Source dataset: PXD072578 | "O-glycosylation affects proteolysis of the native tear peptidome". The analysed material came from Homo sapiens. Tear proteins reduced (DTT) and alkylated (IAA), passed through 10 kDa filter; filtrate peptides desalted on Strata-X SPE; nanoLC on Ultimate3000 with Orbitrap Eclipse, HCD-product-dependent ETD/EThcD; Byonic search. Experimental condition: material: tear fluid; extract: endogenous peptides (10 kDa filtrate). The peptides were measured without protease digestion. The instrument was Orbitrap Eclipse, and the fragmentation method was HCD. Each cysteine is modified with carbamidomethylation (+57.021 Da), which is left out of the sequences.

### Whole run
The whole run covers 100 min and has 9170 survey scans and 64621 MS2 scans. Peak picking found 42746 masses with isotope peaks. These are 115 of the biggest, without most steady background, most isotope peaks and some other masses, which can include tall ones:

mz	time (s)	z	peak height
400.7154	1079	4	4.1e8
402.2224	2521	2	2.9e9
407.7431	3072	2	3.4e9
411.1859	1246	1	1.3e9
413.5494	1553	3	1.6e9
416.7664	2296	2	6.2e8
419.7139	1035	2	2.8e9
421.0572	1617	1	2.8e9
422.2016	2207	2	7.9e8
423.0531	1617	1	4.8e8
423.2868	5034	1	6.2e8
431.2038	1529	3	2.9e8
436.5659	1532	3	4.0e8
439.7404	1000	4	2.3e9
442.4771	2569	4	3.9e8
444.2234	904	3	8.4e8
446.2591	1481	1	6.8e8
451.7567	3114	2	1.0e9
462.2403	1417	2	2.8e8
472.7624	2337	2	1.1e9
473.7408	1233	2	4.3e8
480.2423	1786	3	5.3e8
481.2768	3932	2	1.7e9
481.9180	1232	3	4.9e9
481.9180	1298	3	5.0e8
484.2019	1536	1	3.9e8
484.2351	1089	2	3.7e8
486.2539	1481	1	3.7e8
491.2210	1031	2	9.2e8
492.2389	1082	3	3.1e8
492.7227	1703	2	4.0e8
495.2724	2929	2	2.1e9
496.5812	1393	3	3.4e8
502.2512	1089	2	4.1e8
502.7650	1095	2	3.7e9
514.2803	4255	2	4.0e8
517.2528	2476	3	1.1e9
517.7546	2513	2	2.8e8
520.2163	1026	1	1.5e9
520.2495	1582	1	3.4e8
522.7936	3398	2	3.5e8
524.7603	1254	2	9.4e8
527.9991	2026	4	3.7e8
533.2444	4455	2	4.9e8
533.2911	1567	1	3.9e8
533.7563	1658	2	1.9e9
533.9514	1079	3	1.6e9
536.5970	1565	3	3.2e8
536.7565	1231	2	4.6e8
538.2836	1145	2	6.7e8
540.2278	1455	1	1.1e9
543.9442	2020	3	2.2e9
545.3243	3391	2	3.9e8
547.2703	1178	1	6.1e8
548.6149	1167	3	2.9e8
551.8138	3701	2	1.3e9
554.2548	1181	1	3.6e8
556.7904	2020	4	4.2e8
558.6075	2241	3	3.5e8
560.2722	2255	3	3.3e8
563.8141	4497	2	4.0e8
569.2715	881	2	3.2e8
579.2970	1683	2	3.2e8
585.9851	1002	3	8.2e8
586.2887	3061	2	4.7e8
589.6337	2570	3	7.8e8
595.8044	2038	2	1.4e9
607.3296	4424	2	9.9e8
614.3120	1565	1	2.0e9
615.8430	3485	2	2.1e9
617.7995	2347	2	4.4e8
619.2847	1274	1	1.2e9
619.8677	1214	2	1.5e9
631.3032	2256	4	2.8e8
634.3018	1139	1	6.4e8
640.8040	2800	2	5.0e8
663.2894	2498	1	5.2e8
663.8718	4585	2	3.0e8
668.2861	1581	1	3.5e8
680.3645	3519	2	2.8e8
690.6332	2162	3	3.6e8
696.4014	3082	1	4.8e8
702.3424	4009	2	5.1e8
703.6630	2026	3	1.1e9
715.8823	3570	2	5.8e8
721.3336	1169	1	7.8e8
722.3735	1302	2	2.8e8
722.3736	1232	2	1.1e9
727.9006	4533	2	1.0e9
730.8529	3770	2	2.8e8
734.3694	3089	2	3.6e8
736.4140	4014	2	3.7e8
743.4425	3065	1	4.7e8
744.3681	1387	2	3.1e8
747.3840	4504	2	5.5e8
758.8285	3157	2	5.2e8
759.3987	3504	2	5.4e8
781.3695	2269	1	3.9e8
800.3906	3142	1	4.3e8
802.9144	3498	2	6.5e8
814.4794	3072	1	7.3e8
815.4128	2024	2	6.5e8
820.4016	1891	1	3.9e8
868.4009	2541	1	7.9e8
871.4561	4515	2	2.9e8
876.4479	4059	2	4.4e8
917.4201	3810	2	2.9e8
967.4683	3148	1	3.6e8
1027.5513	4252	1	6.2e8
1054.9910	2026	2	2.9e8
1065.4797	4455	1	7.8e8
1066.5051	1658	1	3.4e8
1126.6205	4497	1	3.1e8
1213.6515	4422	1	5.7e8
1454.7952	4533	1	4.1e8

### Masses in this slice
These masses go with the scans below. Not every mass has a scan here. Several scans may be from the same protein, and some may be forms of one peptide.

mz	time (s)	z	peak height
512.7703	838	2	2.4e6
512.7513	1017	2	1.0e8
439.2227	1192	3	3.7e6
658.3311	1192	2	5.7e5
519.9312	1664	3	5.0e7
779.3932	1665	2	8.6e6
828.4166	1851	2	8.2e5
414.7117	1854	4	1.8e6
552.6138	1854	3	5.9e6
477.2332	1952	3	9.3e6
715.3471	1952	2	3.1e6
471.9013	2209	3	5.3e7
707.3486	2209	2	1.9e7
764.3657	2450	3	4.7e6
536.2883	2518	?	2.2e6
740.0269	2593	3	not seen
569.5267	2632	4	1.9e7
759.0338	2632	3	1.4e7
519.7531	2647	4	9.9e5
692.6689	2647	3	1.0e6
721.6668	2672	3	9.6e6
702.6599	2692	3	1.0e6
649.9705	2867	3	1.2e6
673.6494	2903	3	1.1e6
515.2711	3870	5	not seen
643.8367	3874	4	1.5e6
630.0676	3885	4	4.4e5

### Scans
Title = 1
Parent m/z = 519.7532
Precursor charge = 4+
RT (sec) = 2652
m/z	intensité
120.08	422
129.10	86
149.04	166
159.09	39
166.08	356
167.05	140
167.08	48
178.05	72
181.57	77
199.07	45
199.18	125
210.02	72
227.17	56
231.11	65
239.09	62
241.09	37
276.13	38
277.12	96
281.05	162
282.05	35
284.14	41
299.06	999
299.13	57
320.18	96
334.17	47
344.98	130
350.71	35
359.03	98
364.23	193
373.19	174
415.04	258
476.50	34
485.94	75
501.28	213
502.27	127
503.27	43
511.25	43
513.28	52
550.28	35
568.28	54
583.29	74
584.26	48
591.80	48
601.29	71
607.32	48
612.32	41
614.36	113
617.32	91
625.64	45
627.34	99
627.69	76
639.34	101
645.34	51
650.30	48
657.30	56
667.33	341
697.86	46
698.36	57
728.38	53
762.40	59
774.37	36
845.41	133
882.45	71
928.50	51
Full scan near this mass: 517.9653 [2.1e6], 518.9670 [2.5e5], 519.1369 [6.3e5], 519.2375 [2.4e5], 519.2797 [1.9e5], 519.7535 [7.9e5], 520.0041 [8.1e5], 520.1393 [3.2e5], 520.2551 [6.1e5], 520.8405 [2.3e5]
Peak identities: imm. F at 120.08, y1+ at 166.08, b6-NH3++ at 276.13, y2-H2O+ at 277.12, b7++ at 334.17, b5+ at 511.25, a7+ at 639.34, b7-NH3+ at 650.30, b7+ at 667.33, b14++ at 697.86, b15++ at 762.40, y15-H2O++ at 774.37, b18-H2O++ at 882.45
ID: KGMHGGVPGGKQFIENGSEF (90%)
Source protein: Extracellular glycoprotein lacritin (LACRT, Q9GZZ8)

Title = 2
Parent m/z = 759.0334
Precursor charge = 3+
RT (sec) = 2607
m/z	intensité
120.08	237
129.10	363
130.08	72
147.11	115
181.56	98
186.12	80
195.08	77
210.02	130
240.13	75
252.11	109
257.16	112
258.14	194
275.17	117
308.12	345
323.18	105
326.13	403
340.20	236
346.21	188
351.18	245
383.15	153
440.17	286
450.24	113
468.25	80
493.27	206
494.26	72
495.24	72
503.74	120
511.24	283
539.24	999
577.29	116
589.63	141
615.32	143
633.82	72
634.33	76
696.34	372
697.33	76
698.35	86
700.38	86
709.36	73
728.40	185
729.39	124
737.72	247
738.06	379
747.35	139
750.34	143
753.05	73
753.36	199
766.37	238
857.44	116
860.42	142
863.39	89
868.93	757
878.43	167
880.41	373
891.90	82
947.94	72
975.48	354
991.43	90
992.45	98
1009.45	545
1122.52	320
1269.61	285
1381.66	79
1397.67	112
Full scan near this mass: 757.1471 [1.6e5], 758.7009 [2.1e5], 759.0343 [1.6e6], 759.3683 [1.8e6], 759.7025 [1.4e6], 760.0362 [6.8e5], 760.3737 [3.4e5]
Peak identities: imm. F at 120.08, y1-H2O+ at 129.10, y1-NH3+ at 130.08, y1+ at 147.11, int(GK) at 186.12, int(HGG) at 252.11, y2-H2O+ at 257.16, y2-NH3+ at 258.14, y2+ at 275.17, b3-H2O+ at 308.12, b3+ at 326.13, int(PGGK) at 340.20, y3+ at 346.21, int(HGGV) at 351.18, b4+ at 383.15, b5+ at 440.17, int(PGGKQ) at 468.25, y4+ at 493.27, b11-NH3++ at 495.24, b11++ at 503.74, a6+ at 511.24, b6+ at 539.24, b12++ at 577.29, b13++ at 633.82, b13++ 13C at 634.33, y20+++ at 696.34, b14++ at 698.35, y6+ at 709.36, b9+ at 750.34, parent-NH3+++ at 753.36, y7+ at 766.37, b10-H2O+ at 860.42, y8-NH3+ at 863.39, y16++ at 868.93, b10+ at 878.43, y8+ at 880.41, b18++ at 891.90, y19++ at 975.48, y9-H2O+ at 991.43, y9-NH3+ at 992.45, y9+ at 1009.45, y10+ at 1122.52, y11+ at 1269.61, y12+ at 1397.67
ID: GMHGGVPGGKQFIENGSEFAQK (99%)
Source protein: Extracellular glycoprotein lacritin (LACRT, Q9GZZ8)

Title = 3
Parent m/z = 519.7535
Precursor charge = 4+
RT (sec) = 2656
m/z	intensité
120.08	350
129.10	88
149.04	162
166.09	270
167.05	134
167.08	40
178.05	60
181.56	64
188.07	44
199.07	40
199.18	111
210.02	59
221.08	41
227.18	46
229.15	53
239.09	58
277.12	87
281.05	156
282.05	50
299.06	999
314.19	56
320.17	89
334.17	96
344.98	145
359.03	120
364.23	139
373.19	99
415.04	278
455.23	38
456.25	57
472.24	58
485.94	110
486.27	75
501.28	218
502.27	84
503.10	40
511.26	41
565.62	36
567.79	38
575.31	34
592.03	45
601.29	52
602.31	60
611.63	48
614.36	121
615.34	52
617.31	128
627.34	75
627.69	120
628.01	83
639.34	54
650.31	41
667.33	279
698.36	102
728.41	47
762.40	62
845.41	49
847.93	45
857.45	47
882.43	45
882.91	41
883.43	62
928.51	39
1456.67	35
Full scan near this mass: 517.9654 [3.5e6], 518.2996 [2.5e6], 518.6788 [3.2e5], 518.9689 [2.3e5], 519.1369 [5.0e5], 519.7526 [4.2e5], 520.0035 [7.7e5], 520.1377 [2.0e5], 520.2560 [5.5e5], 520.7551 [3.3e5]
The same precursor as scan 1 and at about the same time. Shared peaks include scan 1's b7+, b7++, b15++ and y1+.
Peak identities: imm. F at 120.08, y1+ at 166.09, y2-H2O+ at 277.12, b7++ at 334.17, b17+++ at 565.62, b12++ at 567.79, a7+ at 639.34, b7-NH3+ at 650.31, b7+ at 667.33, b15++ at 762.40, b17++ at 847.93, b18-H2O++ at 882.43
ID: KGMHGGVPGGKQFIENGSEF (90%)
Source protein: Extracellular glycoprotein lacritin (LACRT, Q9GZZ8)

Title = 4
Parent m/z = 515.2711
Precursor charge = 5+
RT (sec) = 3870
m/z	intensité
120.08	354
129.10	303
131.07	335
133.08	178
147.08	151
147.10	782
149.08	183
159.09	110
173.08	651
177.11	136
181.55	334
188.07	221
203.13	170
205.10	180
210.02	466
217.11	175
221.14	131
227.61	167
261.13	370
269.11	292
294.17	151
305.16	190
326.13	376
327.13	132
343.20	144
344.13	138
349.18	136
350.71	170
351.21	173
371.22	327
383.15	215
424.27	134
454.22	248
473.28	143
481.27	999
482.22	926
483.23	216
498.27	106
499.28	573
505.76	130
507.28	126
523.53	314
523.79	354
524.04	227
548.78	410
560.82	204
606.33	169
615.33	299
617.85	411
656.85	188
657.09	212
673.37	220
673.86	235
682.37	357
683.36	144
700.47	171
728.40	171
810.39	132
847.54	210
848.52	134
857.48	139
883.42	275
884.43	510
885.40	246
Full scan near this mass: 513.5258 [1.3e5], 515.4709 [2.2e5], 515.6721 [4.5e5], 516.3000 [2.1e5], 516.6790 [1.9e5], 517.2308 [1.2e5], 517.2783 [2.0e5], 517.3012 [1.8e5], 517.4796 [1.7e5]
Peak identities: imm. F at 120.08, y1-H2O+ at 129.10, b2+ at 269.11, b3+ at 326.13, b4+ at 383.15, y7++ at 424.27, b5+ at 482.22, y9-NH3++ at 523.79, b11++ at 548.78, y10++ at 560.82, y11++ at 617.85, y12-H2O++ at 673.37, y12-NH3++ at 673.86, y12++ at 682.37, y6+ at 700.47, y7+ at 847.54
ID: MHGGVPGGKQFIENGSEFAQKLLK (90%)
Source protein: Extracellular glycoprotein lacritin (LACRT, Q9GZZ8)

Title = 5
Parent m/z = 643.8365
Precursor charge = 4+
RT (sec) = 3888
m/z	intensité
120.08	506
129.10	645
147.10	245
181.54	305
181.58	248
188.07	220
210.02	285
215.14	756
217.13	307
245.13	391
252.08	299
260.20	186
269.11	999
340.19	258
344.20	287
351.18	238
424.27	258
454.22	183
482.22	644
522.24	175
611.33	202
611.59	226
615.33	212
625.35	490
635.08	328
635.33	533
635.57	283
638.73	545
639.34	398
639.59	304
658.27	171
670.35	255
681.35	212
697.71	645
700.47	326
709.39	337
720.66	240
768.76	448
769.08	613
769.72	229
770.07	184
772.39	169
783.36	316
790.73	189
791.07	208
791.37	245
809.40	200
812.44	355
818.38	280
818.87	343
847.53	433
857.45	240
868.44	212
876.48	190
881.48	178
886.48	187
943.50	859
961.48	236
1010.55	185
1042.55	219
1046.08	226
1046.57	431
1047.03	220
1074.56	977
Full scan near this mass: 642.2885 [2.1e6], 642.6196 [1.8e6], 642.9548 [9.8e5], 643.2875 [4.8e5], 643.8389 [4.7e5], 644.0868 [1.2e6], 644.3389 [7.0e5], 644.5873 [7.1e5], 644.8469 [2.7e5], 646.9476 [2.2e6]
The same neutral mass as scan 4, at another charge and at about the same time. Recurring here: that scan's b2+, b5+, y6+, y7+ and y7++.
Peak identities: imm. F at 120.08, y1-H2O+ at 129.10, y2+ at 260.20, b2+ at 269.11, int(HGGV) at 351.18, y7++ at 424.27, b5+ at 482.22, parent-H2O++++ at 639.34, parent-NH3++++ at 639.59, y19+++ at 697.71, y6+ at 700.47, y22+++ at 768.76, b23+++ at 809.40, y14++ at 812.44, y7+ at 847.53, y15++ at 876.48, y19++ at 1046.08, y9-NH3+ at 1046.57
ID: MHGGVPGGKQFIENGSEFAQKLLK (90%)
Source protein: Extracellular glycoprotein lacritin (LACRT, Q9GZZ8)

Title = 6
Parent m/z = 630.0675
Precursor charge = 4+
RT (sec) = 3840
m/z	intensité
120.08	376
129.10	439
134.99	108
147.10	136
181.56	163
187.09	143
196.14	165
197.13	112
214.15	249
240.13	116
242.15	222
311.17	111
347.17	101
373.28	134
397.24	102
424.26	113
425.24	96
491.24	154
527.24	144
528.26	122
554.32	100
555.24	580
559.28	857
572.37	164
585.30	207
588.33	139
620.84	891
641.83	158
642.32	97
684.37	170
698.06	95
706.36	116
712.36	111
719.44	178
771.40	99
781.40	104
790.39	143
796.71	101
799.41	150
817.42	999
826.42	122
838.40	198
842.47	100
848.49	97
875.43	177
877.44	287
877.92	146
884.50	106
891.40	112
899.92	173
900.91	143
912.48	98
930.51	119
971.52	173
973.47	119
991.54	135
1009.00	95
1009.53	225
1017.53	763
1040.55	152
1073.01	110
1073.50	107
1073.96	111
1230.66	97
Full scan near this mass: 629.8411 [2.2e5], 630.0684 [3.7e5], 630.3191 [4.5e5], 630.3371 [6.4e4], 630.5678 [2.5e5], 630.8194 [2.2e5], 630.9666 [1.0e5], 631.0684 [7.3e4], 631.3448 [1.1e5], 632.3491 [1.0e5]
Peak identities: imm. F at 120.08, y3+ at 373.28, b6-CH4SO+ at 491.24, a6+ at 527.24, b16+++ at 528.26, b6+ at 555.24, y5+ at 572.37, b13++ at 641.83, y6+ at 719.44, y7+ at 848.49, b18-NH3++ at 891.40, b18++ at 899.92, b21++ at 1073.01
ID: GM(ox)HGGVPGGKQFIENGSEFAQKLL (90%)
Source protein: Extracellular glycoprotein lacritin (LACRT, Q9GZZ8)

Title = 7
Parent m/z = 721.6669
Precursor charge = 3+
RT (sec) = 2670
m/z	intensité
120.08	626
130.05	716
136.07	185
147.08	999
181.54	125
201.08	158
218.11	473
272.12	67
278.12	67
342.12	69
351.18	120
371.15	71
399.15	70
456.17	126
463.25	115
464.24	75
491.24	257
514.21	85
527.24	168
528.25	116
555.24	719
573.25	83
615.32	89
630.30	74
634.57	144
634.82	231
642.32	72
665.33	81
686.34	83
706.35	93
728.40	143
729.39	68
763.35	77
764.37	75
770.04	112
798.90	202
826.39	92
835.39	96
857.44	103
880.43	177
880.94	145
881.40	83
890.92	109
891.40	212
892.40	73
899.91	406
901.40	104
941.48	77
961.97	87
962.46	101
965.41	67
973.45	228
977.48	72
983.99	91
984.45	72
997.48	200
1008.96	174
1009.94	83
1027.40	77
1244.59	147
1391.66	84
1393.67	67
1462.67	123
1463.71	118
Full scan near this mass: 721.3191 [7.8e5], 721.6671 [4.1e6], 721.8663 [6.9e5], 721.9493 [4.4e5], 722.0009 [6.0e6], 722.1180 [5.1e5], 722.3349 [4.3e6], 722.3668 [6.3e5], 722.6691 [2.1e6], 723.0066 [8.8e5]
Relative to scan 6, this peptide measures about 354.26 Da lighter. Recurring here: that scan's b6+ and b18++. Moved by the same mass: that scan's y5+ to 218.11 (y2+ here).
Peak identities: imm. F at 120.08, y1-NH3+ at 130.05, y1+ at 147.08, y2-NH3+ at 201.08, y2+ at 218.11, b6++ at 278.12, b3+ at 342.12, int(HGGV) at 351.18, a4+ at 371.15, b4+ at 399.15, b5+ at 456.17, b6-CH4SO+ at 491.24, a6+ at 527.24, b6+ at 555.24, b14++ at 706.35, b15++ at 763.35, b17-H2O++ at 826.39, b17++ at 835.39, b18-H2O++ at 890.92, b18-NH3++ at 891.40, b18++ at 899.91, b19++ at 973.45, b20++ at 1008.96, b14-H2O+ at 1393.67
ID: GM(ox)HGGVPGGKQFIENGSEFAQ (98%)
Source protein: Extracellular glycoprotein lacritin (LACRT, Q9GZZ8)

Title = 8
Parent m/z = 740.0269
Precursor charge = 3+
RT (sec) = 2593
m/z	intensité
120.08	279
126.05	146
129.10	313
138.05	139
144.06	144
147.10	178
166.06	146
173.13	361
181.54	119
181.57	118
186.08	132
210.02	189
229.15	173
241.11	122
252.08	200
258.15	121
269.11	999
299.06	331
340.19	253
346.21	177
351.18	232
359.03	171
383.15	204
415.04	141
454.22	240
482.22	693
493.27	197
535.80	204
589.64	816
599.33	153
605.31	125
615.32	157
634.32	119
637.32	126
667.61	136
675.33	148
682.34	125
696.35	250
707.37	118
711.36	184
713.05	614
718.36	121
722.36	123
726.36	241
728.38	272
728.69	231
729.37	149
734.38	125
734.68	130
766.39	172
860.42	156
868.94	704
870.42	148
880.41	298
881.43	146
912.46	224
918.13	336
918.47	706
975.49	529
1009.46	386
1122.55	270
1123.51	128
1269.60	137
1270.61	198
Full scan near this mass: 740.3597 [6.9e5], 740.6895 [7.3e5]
Against scan 2, this peptide measures about 57.02 Da lighter. Recurring here: that scan's y4+, y7+, y8+, y9+, y10+, y11+, y16++ and y19++. Shifted by that mass, divided by the ion's charge: scan 2's b3+ to 269.11 (b2+ here), b5+ to 383.15 (b4+ here), b6+ to 482.22 (b5+ here), b13++ to 605.31 (b12++ here).
Peak identities: imm. F at 120.08, b2-H2O++ at 126.05, y1-H2O+ at 129.10, a2+ at 241.11, y2-NH3+ at 258.15, b2+ at 269.11, y3+ at 346.21, int(HGGV) at 351.18, b4+ at 383.15, a5+ at 454.22, b5+ at 482.22, y4+ at 493.27, b12++ at 605.31, y7+ at 766.39, y16-NH3++ at 860.42, y16++ at 868.94, y8+ at 880.41, y17++ at 918.47, y19++ at 975.49, y9+ at 1009.46, y10+ at 1122.55, y11+ at 1269.60
ID: MHGGVPGGKQFIENGSEFAQK (99%)
Source protein: Extracellular glycoprotein lacritin (LACRT, Q9GZZ8)

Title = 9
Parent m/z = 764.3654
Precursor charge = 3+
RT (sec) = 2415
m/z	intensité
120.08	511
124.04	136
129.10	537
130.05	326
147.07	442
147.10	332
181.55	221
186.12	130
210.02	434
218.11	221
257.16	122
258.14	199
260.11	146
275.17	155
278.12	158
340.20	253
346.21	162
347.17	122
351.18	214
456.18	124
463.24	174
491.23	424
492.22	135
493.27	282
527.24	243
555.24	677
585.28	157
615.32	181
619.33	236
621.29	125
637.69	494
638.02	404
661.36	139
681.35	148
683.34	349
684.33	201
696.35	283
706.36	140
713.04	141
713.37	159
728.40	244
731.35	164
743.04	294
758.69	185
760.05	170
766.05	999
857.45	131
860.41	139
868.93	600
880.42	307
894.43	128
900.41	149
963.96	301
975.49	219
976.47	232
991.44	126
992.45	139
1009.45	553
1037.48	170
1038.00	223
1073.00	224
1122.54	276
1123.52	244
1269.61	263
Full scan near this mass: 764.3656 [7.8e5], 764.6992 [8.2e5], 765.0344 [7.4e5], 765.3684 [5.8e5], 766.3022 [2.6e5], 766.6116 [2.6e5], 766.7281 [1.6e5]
Relative to scan 2, the neutral mass is about 16.00 Da heavier. The peaks in common include scan 2's y4+, y8+, y9+, y10+, y11+, y16++, y19++ and y20+++. Moved by the same mass, divided by the ion's charge: that scan's b6+ to 555.24, b10+ to 894.43, b12++ to 585.28.
Peak identities: imm. F at 120.08, y1-H2O+ at 129.10, y2-H2O+ at 257.16, y2-NH3+ at 258.14, y2+ at 275.17, b6++ at 278.12, int(PGGK) at 340.20, y3+ at 346.21, int(FAQ) at 347.17, int(HGGV) at 351.18, b6-CH4SO+ at 491.23, y4+ at 493.27, a6+ at 527.24, b6+ at 555.24, b12++ at 585.28, int(PGGKQF) at 615.32, y20+++ at 696.35, parent-CH4SO+++ at 743.04, parent-NH3+++ at 758.69, y16-NH3++ at 860.41, y16++ at 868.93, y8+ at 880.42, b10+ at 894.43, y19++ at 975.49, y9-H2O+ at 991.44, y9-H2O+ 13C at 992.45, y9+ at 1009.45, b21++ at 1073.00, y10+ at 1122.54, y11+ at 1269.61
ID: GM(ox)HGGVPGGKQFIENGSEFAQK (98%)
Source protein: Extracellular glycoprotein lacritin (LACRT, Q9GZZ8)

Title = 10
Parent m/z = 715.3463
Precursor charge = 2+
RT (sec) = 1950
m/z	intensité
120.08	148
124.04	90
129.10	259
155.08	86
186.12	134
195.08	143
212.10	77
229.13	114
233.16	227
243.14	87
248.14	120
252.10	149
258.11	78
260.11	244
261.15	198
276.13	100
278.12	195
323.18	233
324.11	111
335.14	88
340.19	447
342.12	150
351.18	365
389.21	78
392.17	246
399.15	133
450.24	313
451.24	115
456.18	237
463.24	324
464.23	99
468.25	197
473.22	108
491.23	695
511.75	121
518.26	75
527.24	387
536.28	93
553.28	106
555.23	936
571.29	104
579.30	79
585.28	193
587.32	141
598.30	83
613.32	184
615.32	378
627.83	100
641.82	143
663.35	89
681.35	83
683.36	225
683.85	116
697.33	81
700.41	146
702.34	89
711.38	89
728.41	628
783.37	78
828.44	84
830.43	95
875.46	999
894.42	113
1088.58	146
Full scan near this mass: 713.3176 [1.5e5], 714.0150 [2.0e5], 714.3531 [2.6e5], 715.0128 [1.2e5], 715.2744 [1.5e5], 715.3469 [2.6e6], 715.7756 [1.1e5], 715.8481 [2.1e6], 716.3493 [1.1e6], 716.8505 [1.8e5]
Against scan 7, this peptide measures about 733.30 Da lighter. Recurring here: scan 7's b3+, b4+ and b6+.
Peak identities: imm. F at 120.08, y2+ at 261.15, b3-H2O+ at 324.11, b3+ at 342.12, int(HGGV) at 351.18, b5-CH4SO+ at 392.17, b4+ at 399.15, int(PGGKQ) at 468.25, b6-CH4SO+ at 491.23, b11++ at 511.75, y4-H2O+ at 518.26, a6+ at 527.24, y4+ at 536.28, b6+ at 555.23, b12++ at 585.28, y12++ at 613.32, int(PGGKQF) at 615.32, b13++ at 641.82, b10-CH4SO+ at 830.43, y8+ at 875.46, b10+ at 894.42, y11+ at 1088.58
ID: GM(ox)HGGVPGGKQFIE (99%)
Source protein: Extracellular glycoprotein lacritin (LACRT, Q9GZZ8)

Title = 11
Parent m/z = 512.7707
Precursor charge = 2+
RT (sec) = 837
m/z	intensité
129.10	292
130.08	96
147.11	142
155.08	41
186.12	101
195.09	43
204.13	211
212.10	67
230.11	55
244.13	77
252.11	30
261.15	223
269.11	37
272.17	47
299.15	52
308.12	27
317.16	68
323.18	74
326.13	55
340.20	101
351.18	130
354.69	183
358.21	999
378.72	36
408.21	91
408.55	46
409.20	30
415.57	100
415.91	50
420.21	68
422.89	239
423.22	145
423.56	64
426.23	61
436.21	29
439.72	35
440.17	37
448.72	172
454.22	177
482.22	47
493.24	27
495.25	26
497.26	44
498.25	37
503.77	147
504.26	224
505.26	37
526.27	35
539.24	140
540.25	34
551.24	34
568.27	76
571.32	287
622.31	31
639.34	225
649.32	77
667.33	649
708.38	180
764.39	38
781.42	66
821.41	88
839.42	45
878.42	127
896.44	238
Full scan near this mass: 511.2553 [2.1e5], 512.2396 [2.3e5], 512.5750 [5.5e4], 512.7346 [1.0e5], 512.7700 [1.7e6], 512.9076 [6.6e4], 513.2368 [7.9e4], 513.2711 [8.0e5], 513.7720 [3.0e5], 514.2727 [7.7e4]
Peak identities: y1-H2O+ at 129.10, y1-NH3+ at 130.08, y1+ at 147.11, int(PG) at 155.08, b2+ at 186.12, int(HG) at 195.09, y2+ at 204.13, int(PGG) at 212.10, y3-NH3+ at 244.13, int(HGG) at 252.11, y3+ at 261.15, b3-H2O+ at 299.15, b3+ at 317.16, int(GMH) at 326.13, y4-H2O+ at 340.20, int(HGGV) at 351.18, y8++ at 354.69, y4+ at 358.21, y9++ at 420.21, a4+ at 426.23, b4-H2O+ at 436.21, b10++ at 439.72, y10++ at 448.72, b4+ at 454.22, b5-H2O+ at 493.24, parent-H2O++ at 503.77, parent-NH3++ at 504.26, b6-NH3+ at 551.24, b6+ at 568.27, y7+ at 571.32, a7+ at 639.34, b7-H2O+ at 649.32, b7+ at 667.33, y8+ at 708.38, b8+ at 764.39, b9+ at 821.41, y9+ at 839.42, b10+ at 878.42, y10+ at 896.44
ID: KGMHGGVPGGK (99%)
Source protein: Extracellular glycoprotein lacritin (LACRT, Q9GZZ8)

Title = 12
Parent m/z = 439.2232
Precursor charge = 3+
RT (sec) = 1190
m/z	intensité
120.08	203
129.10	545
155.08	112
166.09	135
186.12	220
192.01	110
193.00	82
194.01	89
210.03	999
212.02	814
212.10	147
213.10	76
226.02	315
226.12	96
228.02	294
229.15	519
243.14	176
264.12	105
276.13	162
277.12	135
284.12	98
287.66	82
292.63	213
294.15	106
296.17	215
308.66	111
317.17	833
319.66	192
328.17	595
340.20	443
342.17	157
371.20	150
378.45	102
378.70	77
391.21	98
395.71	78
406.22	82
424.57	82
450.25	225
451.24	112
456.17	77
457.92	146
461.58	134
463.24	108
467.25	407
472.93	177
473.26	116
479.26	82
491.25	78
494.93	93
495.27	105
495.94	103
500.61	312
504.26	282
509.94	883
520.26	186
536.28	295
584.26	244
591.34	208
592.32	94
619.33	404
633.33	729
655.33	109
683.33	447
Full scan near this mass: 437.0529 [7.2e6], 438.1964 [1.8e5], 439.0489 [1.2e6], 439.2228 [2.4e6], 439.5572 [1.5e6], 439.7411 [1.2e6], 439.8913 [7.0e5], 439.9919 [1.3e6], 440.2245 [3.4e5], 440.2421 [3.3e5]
Peak identities: imm. F at 120.08, y1+ at 166.09, b2+ at 186.12, int(PGG) at 212.10, int(GGK) at 243.14, b5++ at 264.12, y2-H2O+ at 276.13, y2-NH3+ at 277.12, b6-NH3++ at 284.12, b6++ at 292.63, y6-NH3++ at 308.66, y6++ at 317.17, int(PGGK) at 340.20, b7++ at 342.17, int(GGKQ) at 371.20, b4-CH4SO+ at 406.22, b5-CH4SO+ at 463.24, y4+ at 479.26, b6-CH4SO+ at 520.26, y5+ at 536.28, b6+ at 584.26, b7-CH4SO+ at 619.33, y6+ at 633.33, a7+ at 655.33, b7+ at 683.33
ID: KGM(ox)HGGVPGGKQF (98%)
Source protein: Extracellular glycoprotein lacritin (LACRT, Q9GZZ8)

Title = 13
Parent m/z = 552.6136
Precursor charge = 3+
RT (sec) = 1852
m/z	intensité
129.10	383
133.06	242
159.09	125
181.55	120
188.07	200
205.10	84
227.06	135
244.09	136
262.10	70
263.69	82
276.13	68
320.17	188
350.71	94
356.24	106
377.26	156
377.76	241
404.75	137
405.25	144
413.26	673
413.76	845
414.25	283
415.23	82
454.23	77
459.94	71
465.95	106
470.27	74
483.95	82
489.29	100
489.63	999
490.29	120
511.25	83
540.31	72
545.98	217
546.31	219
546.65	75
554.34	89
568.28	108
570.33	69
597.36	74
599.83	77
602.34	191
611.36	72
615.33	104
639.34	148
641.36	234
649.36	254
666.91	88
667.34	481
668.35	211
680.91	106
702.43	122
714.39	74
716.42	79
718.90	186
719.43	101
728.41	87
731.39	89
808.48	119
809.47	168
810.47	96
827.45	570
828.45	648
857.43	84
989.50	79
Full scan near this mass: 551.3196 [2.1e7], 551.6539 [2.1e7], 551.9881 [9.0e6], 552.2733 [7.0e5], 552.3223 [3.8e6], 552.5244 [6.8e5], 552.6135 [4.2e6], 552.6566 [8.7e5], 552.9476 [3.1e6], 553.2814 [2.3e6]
Against scan 11, the neutral mass is about 631.29 Da heavier. Shared peaks include that scan's b4+ and b7+. Shifted by that mass: scan 11's y4+ to 989.50 (y9+ here).
Peak identities: y1+ at 133.06, y2-H2O+ at 244.09, y2+ at 262.10, b4+ at 454.23, b5+ at 511.25, a7+ at 639.34, b7+ at 667.34, y9+ at 989.50
ID: KGMHGGVPGGKQFIEN (90%)
Source protein: Extracellular glycoprotein lacritin (LACRT, Q9GZZ8)

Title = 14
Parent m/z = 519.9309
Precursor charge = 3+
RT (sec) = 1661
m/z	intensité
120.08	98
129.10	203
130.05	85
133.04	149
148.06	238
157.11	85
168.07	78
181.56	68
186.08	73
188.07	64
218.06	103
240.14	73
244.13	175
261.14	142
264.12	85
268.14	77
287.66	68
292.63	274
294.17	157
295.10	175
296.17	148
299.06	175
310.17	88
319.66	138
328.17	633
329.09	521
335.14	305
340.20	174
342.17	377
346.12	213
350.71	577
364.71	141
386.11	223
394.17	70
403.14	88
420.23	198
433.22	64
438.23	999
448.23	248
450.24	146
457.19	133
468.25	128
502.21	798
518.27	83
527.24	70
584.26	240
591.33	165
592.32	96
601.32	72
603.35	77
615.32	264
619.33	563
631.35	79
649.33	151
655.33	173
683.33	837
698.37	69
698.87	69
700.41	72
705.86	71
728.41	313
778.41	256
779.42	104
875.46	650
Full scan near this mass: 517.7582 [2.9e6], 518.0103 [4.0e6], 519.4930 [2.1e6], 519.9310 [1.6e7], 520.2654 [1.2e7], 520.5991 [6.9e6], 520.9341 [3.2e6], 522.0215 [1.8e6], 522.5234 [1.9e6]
Relative to scan 10, the neutral mass is about 128.09 Da heavier. The peaks in common include that scan's y2+ and y8+. Shifted by that mass, divided by the ion's charge: scan 10's b4+ to 527.24 (b5+ here), b6+ to 683.33 (b7+ here), b12++ to 649.33 (b13++ here), b13++ to 705.86 (b14++ here).
Peak identities: imm. F at 120.08, y1-H2O+ at 130.05, y1+ at 148.06, y2+ at 261.14, b5++ at 264.12, b6++ at 292.63, int(PGGK) at 340.20, b7++ at 342.17, y8++ at 438.23, int(PGGKQ) at 468.25, y4-H2O+ at 518.27, b5+ at 527.24, b6+ at 584.26, int(PGGKQF) at 615.32, b7-CH4SO+ at 619.33, b13++ at 649.33, a7+ at 655.33, b7+ at 683.33, b14++ at 705.86, y7+ at 778.41, y8+ at 875.46
ID: KGM(ox)HGGVPGGKQFIE (90%)
Source protein: Extracellular glycoprotein lacritin (LACRT, Q9GZZ8)

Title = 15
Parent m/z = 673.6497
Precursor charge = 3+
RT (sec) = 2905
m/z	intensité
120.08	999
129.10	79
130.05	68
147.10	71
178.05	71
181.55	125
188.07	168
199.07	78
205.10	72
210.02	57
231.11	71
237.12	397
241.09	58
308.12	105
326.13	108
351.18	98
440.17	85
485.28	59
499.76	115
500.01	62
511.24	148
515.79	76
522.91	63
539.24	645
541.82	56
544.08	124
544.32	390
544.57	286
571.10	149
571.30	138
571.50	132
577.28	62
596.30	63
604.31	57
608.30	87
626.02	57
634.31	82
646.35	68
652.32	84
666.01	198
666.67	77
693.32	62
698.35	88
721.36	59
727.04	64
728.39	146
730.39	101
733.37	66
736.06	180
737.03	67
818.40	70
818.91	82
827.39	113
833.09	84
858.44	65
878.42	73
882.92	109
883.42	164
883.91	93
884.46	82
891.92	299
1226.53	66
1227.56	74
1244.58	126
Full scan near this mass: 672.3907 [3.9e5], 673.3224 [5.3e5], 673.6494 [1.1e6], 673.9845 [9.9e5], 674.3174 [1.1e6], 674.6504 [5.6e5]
Relative to scan 2, this peptide measures about 256.15 Da lighter. Shared peaks include that scan's b3+, b5+, b6+, b10+, b12++ and b14++. Moved by the same mass: scan 2's y4+ to 237.12 (y2+ here).
Peak identities: imm. F at 120.08, y2+ at 237.12, b3-H2O+ at 308.12, b3+ at 326.13, int(HGGV) at 351.18, b5+ at 440.17, a6+ at 511.24, b6+ at 539.24, b12++ at 577.28, b8+ at 693.32, b14++ at 698.35, b17-H2O++ at 818.40, y16++ at 818.91, b17++ at 827.39, b10+ at 878.42, b18-H2O++ at 882.92, b18-H2O++ 13C at 883.42, b18++ at 891.92
ID: GMHGGVPGGKQFIENGSEFA (99%)
Source protein: Extracellular glycoprotein lacritin (LACRT, Q9GZZ8)

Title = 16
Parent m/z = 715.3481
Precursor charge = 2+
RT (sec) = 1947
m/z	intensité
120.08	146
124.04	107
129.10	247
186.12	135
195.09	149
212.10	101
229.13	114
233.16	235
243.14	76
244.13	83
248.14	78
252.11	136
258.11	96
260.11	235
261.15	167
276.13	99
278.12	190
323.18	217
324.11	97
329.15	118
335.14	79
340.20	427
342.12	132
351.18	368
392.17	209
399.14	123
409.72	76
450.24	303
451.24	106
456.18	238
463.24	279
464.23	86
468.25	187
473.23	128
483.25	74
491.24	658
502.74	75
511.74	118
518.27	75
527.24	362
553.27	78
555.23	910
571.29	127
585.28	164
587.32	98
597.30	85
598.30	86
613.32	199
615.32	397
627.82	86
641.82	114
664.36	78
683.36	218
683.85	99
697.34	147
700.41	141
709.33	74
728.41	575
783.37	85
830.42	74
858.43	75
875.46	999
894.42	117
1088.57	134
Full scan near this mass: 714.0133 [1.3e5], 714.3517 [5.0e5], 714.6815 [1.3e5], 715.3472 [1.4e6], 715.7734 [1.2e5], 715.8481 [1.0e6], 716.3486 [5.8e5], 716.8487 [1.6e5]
The same precursor as scan 10 and at about the same time. The peaks in common include scan 10's b6+, b10+, b11++, b12++, b13++, y8+, y11+ and y12++.
Peak identities: imm. F at 120.08, int(PGG) at 212.10, b3-CH4SO+ at 278.12, b3-H2O+ at 324.11, b4-CH4SO+ at 335.14, int(PGGK) at 340.20, b3+ at 342.12, int(HGGV) at 351.18, b5-CH4SO+ at 392.17, b4+ at 399.14, int(PGGKQ) at 468.25, b6-CH4SO+ at 491.24, b11-H2O++ at 502.74, b11++ at 511.74, a6+ at 527.24, b6+ at 555.23, b12++ at 585.28, y12++ at 613.32, int(PGGKQF) at 615.32, b13++ at 641.82, y5+ at 664.36, b10-CH4SO+ at 830.42, y8-NH3+ at 858.43, y8+ at 875.46, b10+ at 894.42, y11+ at 1088.57
ID: GM(ox)HGGVPGGKQFIE (99%)
Source protein: Extracellular glycoprotein lacritin (LACRT, Q9GZZ8)

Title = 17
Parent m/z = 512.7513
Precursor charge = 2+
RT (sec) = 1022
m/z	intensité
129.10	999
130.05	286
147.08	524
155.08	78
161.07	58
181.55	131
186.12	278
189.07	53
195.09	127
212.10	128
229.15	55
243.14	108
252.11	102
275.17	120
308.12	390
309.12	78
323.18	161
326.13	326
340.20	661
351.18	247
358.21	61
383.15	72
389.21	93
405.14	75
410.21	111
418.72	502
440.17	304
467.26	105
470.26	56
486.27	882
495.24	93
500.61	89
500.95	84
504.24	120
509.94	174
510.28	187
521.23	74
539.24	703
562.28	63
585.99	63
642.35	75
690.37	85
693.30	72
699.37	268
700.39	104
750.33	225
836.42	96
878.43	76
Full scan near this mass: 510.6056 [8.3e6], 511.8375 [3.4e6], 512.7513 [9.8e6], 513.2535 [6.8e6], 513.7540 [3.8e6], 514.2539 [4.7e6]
Relative to scan 15, this peptide measures about 994.44 Da lighter. Recurring here: scan 15's b3+, b5+, b6+ and b10+.
Peak identities: y1-NH3+ at 130.05, y1+ at 147.08, int(PG) at 155.08, a2+ at 161.07, int(GK) at 186.12, b2+ at 189.07, int(HG) at 195.09, int(PGG) at 212.10, int(GGK) at 243.14, int(HGG) at 252.11, y2+ at 275.17, b3-H2O+ at 308.12, b3+ at 326.13, int(PGGK) at 340.20, int(HGGV) at 351.18, b4+ at 383.15, y4+ at 389.21, y9-NH3++ at 410.21, y9++ at 418.72, b5+ at 440.17, y5+ at 486.27, parent-NH3++ at 504.24, b6-H2O+ at 521.23, b6+ at 539.24, y7+ at 642.35, y8+ at 699.37, b9+ at 750.33, y9+ at 836.42, b10+ at 878.43
ID: GMHGGVPGGKQ (99%)
Source protein: Extracellular glycoprotein lacritin (LACRT, Q9GZZ8)

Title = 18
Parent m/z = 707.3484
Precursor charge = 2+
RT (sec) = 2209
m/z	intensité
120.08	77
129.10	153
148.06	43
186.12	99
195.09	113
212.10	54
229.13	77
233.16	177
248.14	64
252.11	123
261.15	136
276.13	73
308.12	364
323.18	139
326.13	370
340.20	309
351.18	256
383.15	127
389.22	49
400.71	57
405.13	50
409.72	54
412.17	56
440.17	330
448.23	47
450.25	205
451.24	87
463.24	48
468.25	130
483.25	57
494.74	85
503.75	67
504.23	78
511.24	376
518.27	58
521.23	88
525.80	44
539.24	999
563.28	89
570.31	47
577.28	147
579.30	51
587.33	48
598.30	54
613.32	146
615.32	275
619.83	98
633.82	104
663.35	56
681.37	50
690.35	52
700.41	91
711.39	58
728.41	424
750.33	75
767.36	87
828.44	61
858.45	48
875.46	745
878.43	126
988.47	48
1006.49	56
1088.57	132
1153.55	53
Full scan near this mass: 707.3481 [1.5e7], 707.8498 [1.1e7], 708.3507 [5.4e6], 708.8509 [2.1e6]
Relative to scan 10, the neutral mass is about 16.00 Da lighter. Recurring here: scan 10's y8+, y11+ and y12++. Shifted by that mass, divided by the ion's charge: that scan's b3+ to 326.13, b4+ to 383.15, b6+ to 539.24, b10+ to 878.43, b11++ to 503.75.
Peak identities: imm. F at 120.08, y1+ at 148.06, int(GK) at 186.12, int(HG) at 195.09, int(PGG) at 212.10, int(QF-CO) at 248.14, int(HGG) at 252.11, int(QF) at 276.13, b3-H2O+ at 308.12, b3+ at 326.13, int(PGGK) at 340.20, int(HGGV) at 351.18, b4+ at 383.15, int(QFI) at 389.22, a5+ at 412.17, b5+ at 440.17, int(PGGKQ) at 468.25, b11-H2O++ at 494.74, b11++ at 503.75, a6+ at 511.24, y4-H2O+ at 518.27, b6-H2O+ at 521.23, b6+ at 539.24, b12++ at 577.28, y12++ at 613.32, int(PGGKQF) at 615.32, b13++ at 633.82, b9+ at 750.33, y8+ at 875.46, b10+ at 878.43, b11-H2O+ at 988.47, b11+ at 1006.49, y11+ at 1088.57, b12+ at 1153.55
ID: GMHGGVPGGKQFIE (99%)
Source protein: Extracellular glycoprotein lacritin (LACRT, Q9GZZ8)

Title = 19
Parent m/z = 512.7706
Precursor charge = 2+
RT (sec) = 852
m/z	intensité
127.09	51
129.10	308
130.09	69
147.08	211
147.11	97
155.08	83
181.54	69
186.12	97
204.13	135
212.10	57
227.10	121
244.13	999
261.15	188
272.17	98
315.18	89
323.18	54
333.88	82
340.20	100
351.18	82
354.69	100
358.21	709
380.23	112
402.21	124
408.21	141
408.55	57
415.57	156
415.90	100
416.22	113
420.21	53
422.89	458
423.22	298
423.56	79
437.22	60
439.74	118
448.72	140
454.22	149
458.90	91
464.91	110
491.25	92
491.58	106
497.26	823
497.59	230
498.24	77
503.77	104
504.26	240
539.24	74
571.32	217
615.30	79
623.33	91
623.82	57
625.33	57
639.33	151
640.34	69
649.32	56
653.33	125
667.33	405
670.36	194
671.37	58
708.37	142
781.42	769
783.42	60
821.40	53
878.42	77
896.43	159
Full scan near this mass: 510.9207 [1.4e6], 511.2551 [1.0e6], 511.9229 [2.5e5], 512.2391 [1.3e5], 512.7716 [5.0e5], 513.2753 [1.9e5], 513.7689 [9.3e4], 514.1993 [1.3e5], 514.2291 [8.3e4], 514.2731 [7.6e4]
Same precursor as scan 11 and at about the same time. Shared peaks include that scan's y3+, y4+, y7+, y8+, y8++, y9++, y10+ and y10++.
Peak identities: int(PG-CO) at 127.09, y1-H2O+ at 129.10, y1-NH3+ at 130.09, y1+ at 147.11, int(PG) at 155.08, b2+ at 186.12, y2+ at 204.13, int(PGG) at 212.10, y3-NH3+ at 244.13, y3+ at 261.15, y4-H2O+ at 340.20, int(HGGV) at 351.18, y8++ at 354.69, y4+ at 358.21, y9++ at 420.21, y10++ at 448.72, b4+ at 454.22, parent-H2O++ at 503.77, parent-NH3++ at 504.26, y7+ at 571.32, b7-H2O+ at 649.32, b7+ at 667.33, y8+ at 708.37, b9+ at 821.40, b10+ at 878.42, y10+ at 896.43
ID: KGMHGGVPGGK (99%)
Source protein: Extracellular glycoprotein lacritin (LACRT, Q9GZZ8)

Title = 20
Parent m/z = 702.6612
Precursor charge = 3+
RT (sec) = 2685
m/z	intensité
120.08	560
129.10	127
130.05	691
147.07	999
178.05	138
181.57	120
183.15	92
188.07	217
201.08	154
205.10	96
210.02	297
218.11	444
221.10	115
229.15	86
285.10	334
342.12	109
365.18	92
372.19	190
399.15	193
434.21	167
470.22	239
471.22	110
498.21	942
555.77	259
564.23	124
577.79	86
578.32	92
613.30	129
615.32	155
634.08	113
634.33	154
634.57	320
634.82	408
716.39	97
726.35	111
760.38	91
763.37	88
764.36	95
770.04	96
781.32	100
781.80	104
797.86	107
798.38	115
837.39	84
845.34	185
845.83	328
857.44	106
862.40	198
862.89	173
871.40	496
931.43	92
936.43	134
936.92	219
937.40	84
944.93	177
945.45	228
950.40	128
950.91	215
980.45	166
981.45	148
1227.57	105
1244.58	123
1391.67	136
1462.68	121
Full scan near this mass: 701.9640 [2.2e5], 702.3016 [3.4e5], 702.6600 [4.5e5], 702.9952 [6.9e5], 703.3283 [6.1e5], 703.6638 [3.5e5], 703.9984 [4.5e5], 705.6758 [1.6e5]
Against scan 7, this peptide measures about 57.02 Da lighter. Recurring here: that scan's y1+ and y2+. Shifted by that mass, divided by the ion's charge: scan 7's b3+ to 285.10 (b2+ here), b4+ to 342.12 (b3+ here), b5+ to 399.15 (b4+ here), b6+ to 498.21 (b5+ here), b18++ to 871.40 (b17++ here).
Peak identities: imm. F at 120.08, y1-NH3+ at 130.05, y1+ at 147.07, y2-NH3+ at 201.08, y2+ at 218.11, b2-CH4SO+ at 221.10, b2+ at 285.10, b3+ at 342.12, y3+ at 365.18, b4+ at 399.15, b5-CH4SO+ at 434.21, a5+ at 470.22, b5+ at 498.21, y5-NH3+ at 564.23, b12++ at 613.30, b14-NH3++ at 726.35, b15++ at 763.37, b16-H2O++ at 797.86, b16-NH3++ at 798.38, b9+ at 837.39, b17-H2O++ at 862.40, b17-NH3++ at 862.89, b17++ at 871.40, b18-NH3++ at 936.43, b18++ at 944.93, b19++ at 980.45
ID: M(ox)HGGVPGGKQFIENGSEFAQ (99%)
Source protein: Extracellular glycoprotein lacritin (LACRT, Q9GZZ8)

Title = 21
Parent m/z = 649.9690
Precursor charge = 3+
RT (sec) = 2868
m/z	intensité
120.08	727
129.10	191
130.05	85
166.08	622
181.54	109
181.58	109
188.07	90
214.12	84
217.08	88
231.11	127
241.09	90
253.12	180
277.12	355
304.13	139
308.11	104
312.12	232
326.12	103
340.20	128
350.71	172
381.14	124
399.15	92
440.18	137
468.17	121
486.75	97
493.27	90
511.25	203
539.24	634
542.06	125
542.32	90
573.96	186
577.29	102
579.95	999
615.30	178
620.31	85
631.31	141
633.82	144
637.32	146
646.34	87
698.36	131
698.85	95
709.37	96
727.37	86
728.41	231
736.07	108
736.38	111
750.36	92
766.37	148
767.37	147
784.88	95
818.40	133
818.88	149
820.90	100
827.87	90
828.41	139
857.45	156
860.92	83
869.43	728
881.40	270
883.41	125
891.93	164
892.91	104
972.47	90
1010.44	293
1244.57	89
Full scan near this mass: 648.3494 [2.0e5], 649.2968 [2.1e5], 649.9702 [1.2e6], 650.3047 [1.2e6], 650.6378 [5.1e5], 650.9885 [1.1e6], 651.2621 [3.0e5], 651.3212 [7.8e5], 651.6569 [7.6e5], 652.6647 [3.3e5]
Compared with scan 15, the neutral mass is about 71.04 Da lighter. Recurring here: that scan's b3+, b5+, b6+, b12++ and b18++. Shifted by that mass: scan 15's y2+ to 166.08 (y1+ here).
Peak identities: imm. F at 120.08, y1+ at 166.08, int(GGV) at 214.12, y2-H2O+ at 277.12, b3-H2O+ at 308.11, b3+ at 326.12, int(PGGK) at 340.20, b5+ at 440.18, a6+ at 511.25, b6+ at 539.24, b12++ at 577.29, b13++ at 633.82, b17-H2O++ at 818.40, b17-NH3++ at 818.88, b18-NH3++ at 883.41, b18++ at 891.93
ID: GMHGGVPGGKQFIENGSEF (90%)
Source protein: Extracellular glycoprotein lacritin (LACRT, Q9GZZ8)

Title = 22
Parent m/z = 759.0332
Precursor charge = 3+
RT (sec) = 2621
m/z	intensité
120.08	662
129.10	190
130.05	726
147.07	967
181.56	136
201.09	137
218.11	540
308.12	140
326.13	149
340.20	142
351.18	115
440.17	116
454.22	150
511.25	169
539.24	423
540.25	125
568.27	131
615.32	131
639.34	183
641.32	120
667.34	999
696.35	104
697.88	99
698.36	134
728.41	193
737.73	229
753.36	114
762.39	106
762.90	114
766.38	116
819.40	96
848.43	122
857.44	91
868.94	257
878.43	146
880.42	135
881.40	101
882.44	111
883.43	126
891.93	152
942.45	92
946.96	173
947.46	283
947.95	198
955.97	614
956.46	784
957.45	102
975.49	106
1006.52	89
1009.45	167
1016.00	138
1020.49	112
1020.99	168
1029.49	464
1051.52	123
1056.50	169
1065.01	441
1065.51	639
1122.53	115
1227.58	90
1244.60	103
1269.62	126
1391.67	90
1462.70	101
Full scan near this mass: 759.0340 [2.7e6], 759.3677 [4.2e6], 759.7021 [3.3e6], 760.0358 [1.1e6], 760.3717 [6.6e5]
Compared with scan 1, the neutral mass is about 199.09 Da heavier. The peaks in common include that scan's b5+, b7+, b14++ and b15++.
Peak identities: imm. F at 120.08, y1-NH3+ at 130.05, y1+ at 147.07, y2-NH3+ at 201.09, y2+ at 218.11, int(GMH) at 326.13, int(PGGK) at 340.20, b4+ at 454.22, b5+ at 511.25, b6+ at 568.27, a7+ at 639.34, b13++ at 641.32, b7+ at 667.34, b14++ at 697.88, parent-NH3+++ at 753.36, b15++ at 762.39, b15++ 13C at 762.90, b16++ at 819.40, b10+ at 878.43, b18-H2O++ at 882.44, b19-H2O++ at 946.96, b19-NH3++ at 947.46, b19++ at 955.97, b19++ 13C at 956.46, b11+ at 1006.52, b20-H2O++ at 1020.49, b20-NH3++ at 1020.99, b20++ at 1029.49, b21-NH3++ at 1056.50, b21++ at 1065.01, b21++ 13C at 1065.51
ID: KGMHGGVPGGKQFIENGSEFAQ (99%)
Source protein: Extracellular glycoprotein lacritin (LACRT, Q9GZZ8)

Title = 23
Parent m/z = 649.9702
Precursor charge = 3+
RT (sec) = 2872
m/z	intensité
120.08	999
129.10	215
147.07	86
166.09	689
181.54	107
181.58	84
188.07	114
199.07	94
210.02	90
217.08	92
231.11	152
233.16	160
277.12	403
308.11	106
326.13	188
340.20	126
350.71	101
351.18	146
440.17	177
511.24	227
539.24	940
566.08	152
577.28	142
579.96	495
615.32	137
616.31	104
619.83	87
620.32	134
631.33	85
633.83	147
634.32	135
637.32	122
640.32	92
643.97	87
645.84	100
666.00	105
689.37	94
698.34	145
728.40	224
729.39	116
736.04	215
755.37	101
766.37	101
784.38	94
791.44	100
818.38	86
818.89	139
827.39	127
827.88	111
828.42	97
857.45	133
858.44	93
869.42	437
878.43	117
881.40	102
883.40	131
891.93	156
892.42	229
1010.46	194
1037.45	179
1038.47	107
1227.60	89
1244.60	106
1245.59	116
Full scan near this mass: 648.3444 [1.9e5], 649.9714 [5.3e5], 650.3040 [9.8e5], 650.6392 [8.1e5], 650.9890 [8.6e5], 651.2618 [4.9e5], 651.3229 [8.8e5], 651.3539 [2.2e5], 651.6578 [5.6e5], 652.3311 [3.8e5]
The same precursor as scan 21 and at about the same time. The peaks in common include that scan's b3+, b5+, b6+, b12++, b13++, b18++ and y1+.
Peak identities: imm. F at 120.08, y1+ at 166.09, int(SE-H2O) at 199.07, int(SE) at 217.08, y2-H2O+ at 277.12, b3-H2O+ at 308.11, b3+ at 326.13, int(PGGK) at 340.20, int(HGGV) at 351.18, b5+ at 440.17, a6+ at 511.24, b6+ at 539.24, b12++ at 577.28, b13++ at 633.83, parent-H2O+++ at 643.97, b14++ at 698.34, b15++ at 755.37, b17-H2O++ at 818.38, b17-NH3++ at 818.89, b17++ at 827.39, b10+ at 878.43, b18-NH3++ at 883.40, b18++ at 891.93
ID: GMHGGVPGGKQFIENGSEF (99%)
Source protein: Extracellular glycoprotein lacritin (LACRT, Q9GZZ8)

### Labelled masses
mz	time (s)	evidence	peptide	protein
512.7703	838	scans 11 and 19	KGMHGGVPGGK	LACRT
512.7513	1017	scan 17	GMHGGVPGGKQ	LACRT
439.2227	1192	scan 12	KGM(ox)HGGVPGGKQF	LACRT
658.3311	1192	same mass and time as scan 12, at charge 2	KGM(ox)HGGVPGGKQF	LACRT
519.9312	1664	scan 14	KGM(ox)HGGVPGGKQFIE	LACRT
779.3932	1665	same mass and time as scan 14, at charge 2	KGM(ox)HGGVPGGKQFIE	LACRT
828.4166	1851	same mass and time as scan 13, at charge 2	KGMHGGVPGGKQFIEN	LACRT
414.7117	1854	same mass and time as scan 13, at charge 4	KGMHGGVPGGKQFIEN	LACRT
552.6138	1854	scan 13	KGMHGGVPGGKQFIEN	LACRT
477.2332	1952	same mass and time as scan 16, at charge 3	GM(ox)HGGVPGGKQFIE	LACRT
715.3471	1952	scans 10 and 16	GM(ox)HGGVPGGKQFIE	LACRT
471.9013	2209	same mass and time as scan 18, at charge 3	GMHGGVPGGKQFIE	LACRT
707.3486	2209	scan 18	GMHGGVPGGKQFIE	LACRT
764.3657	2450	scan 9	GM(ox)HGGVPGGKQFIENGSEFAQK	LACRT
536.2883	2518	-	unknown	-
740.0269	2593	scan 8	MHGGVPGGKQFIENGSEFAQK	LACRT
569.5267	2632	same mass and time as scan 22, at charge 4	KGMHGGVPGGKQFIENGSEFAQ	LACRT
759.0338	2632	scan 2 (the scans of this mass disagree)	GMHGGVPGGKQFIENGSEFAQK	LACRT
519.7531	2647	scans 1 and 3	KGMHGGVPGGKQFIENGSEF	LACRT
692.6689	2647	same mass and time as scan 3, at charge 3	KGMHGGVPGGKQFIENGSEF	LACRT
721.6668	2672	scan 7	GM(ox)HGGVPGGKQFIENGSEFAQ	LACRT
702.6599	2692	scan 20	M(ox)HGGVPGGKQFIENGSEFAQ	LACRT
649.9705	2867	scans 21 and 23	GMHGGVPGGKQFIENGSEF	LACRT
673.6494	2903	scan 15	GMHGGVPGGKQFIENGSEFA	LACRT
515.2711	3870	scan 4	MHGGVPGGKQFIENGSEFAQKLLK	LACRT
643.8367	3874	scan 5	MHGGVPGGKQFIENGSEFAQKLLK	LACRT
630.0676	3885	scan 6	GM(ox)HGGVPGGKQFIENGSEFAQKLL	LACRT

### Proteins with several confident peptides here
- Scans 1, 2, 3, 4, 5, 6, 7, 8, 9, 10, 11, 12, 13, 14, 15, 16, 17, 18, 19, 20, 21, 22 and 23: 16 peptides of Extracellular glycoprotein lacritin (LACRT, Q9GZZ8). These scans cover residues 104-129 of its 138 residues.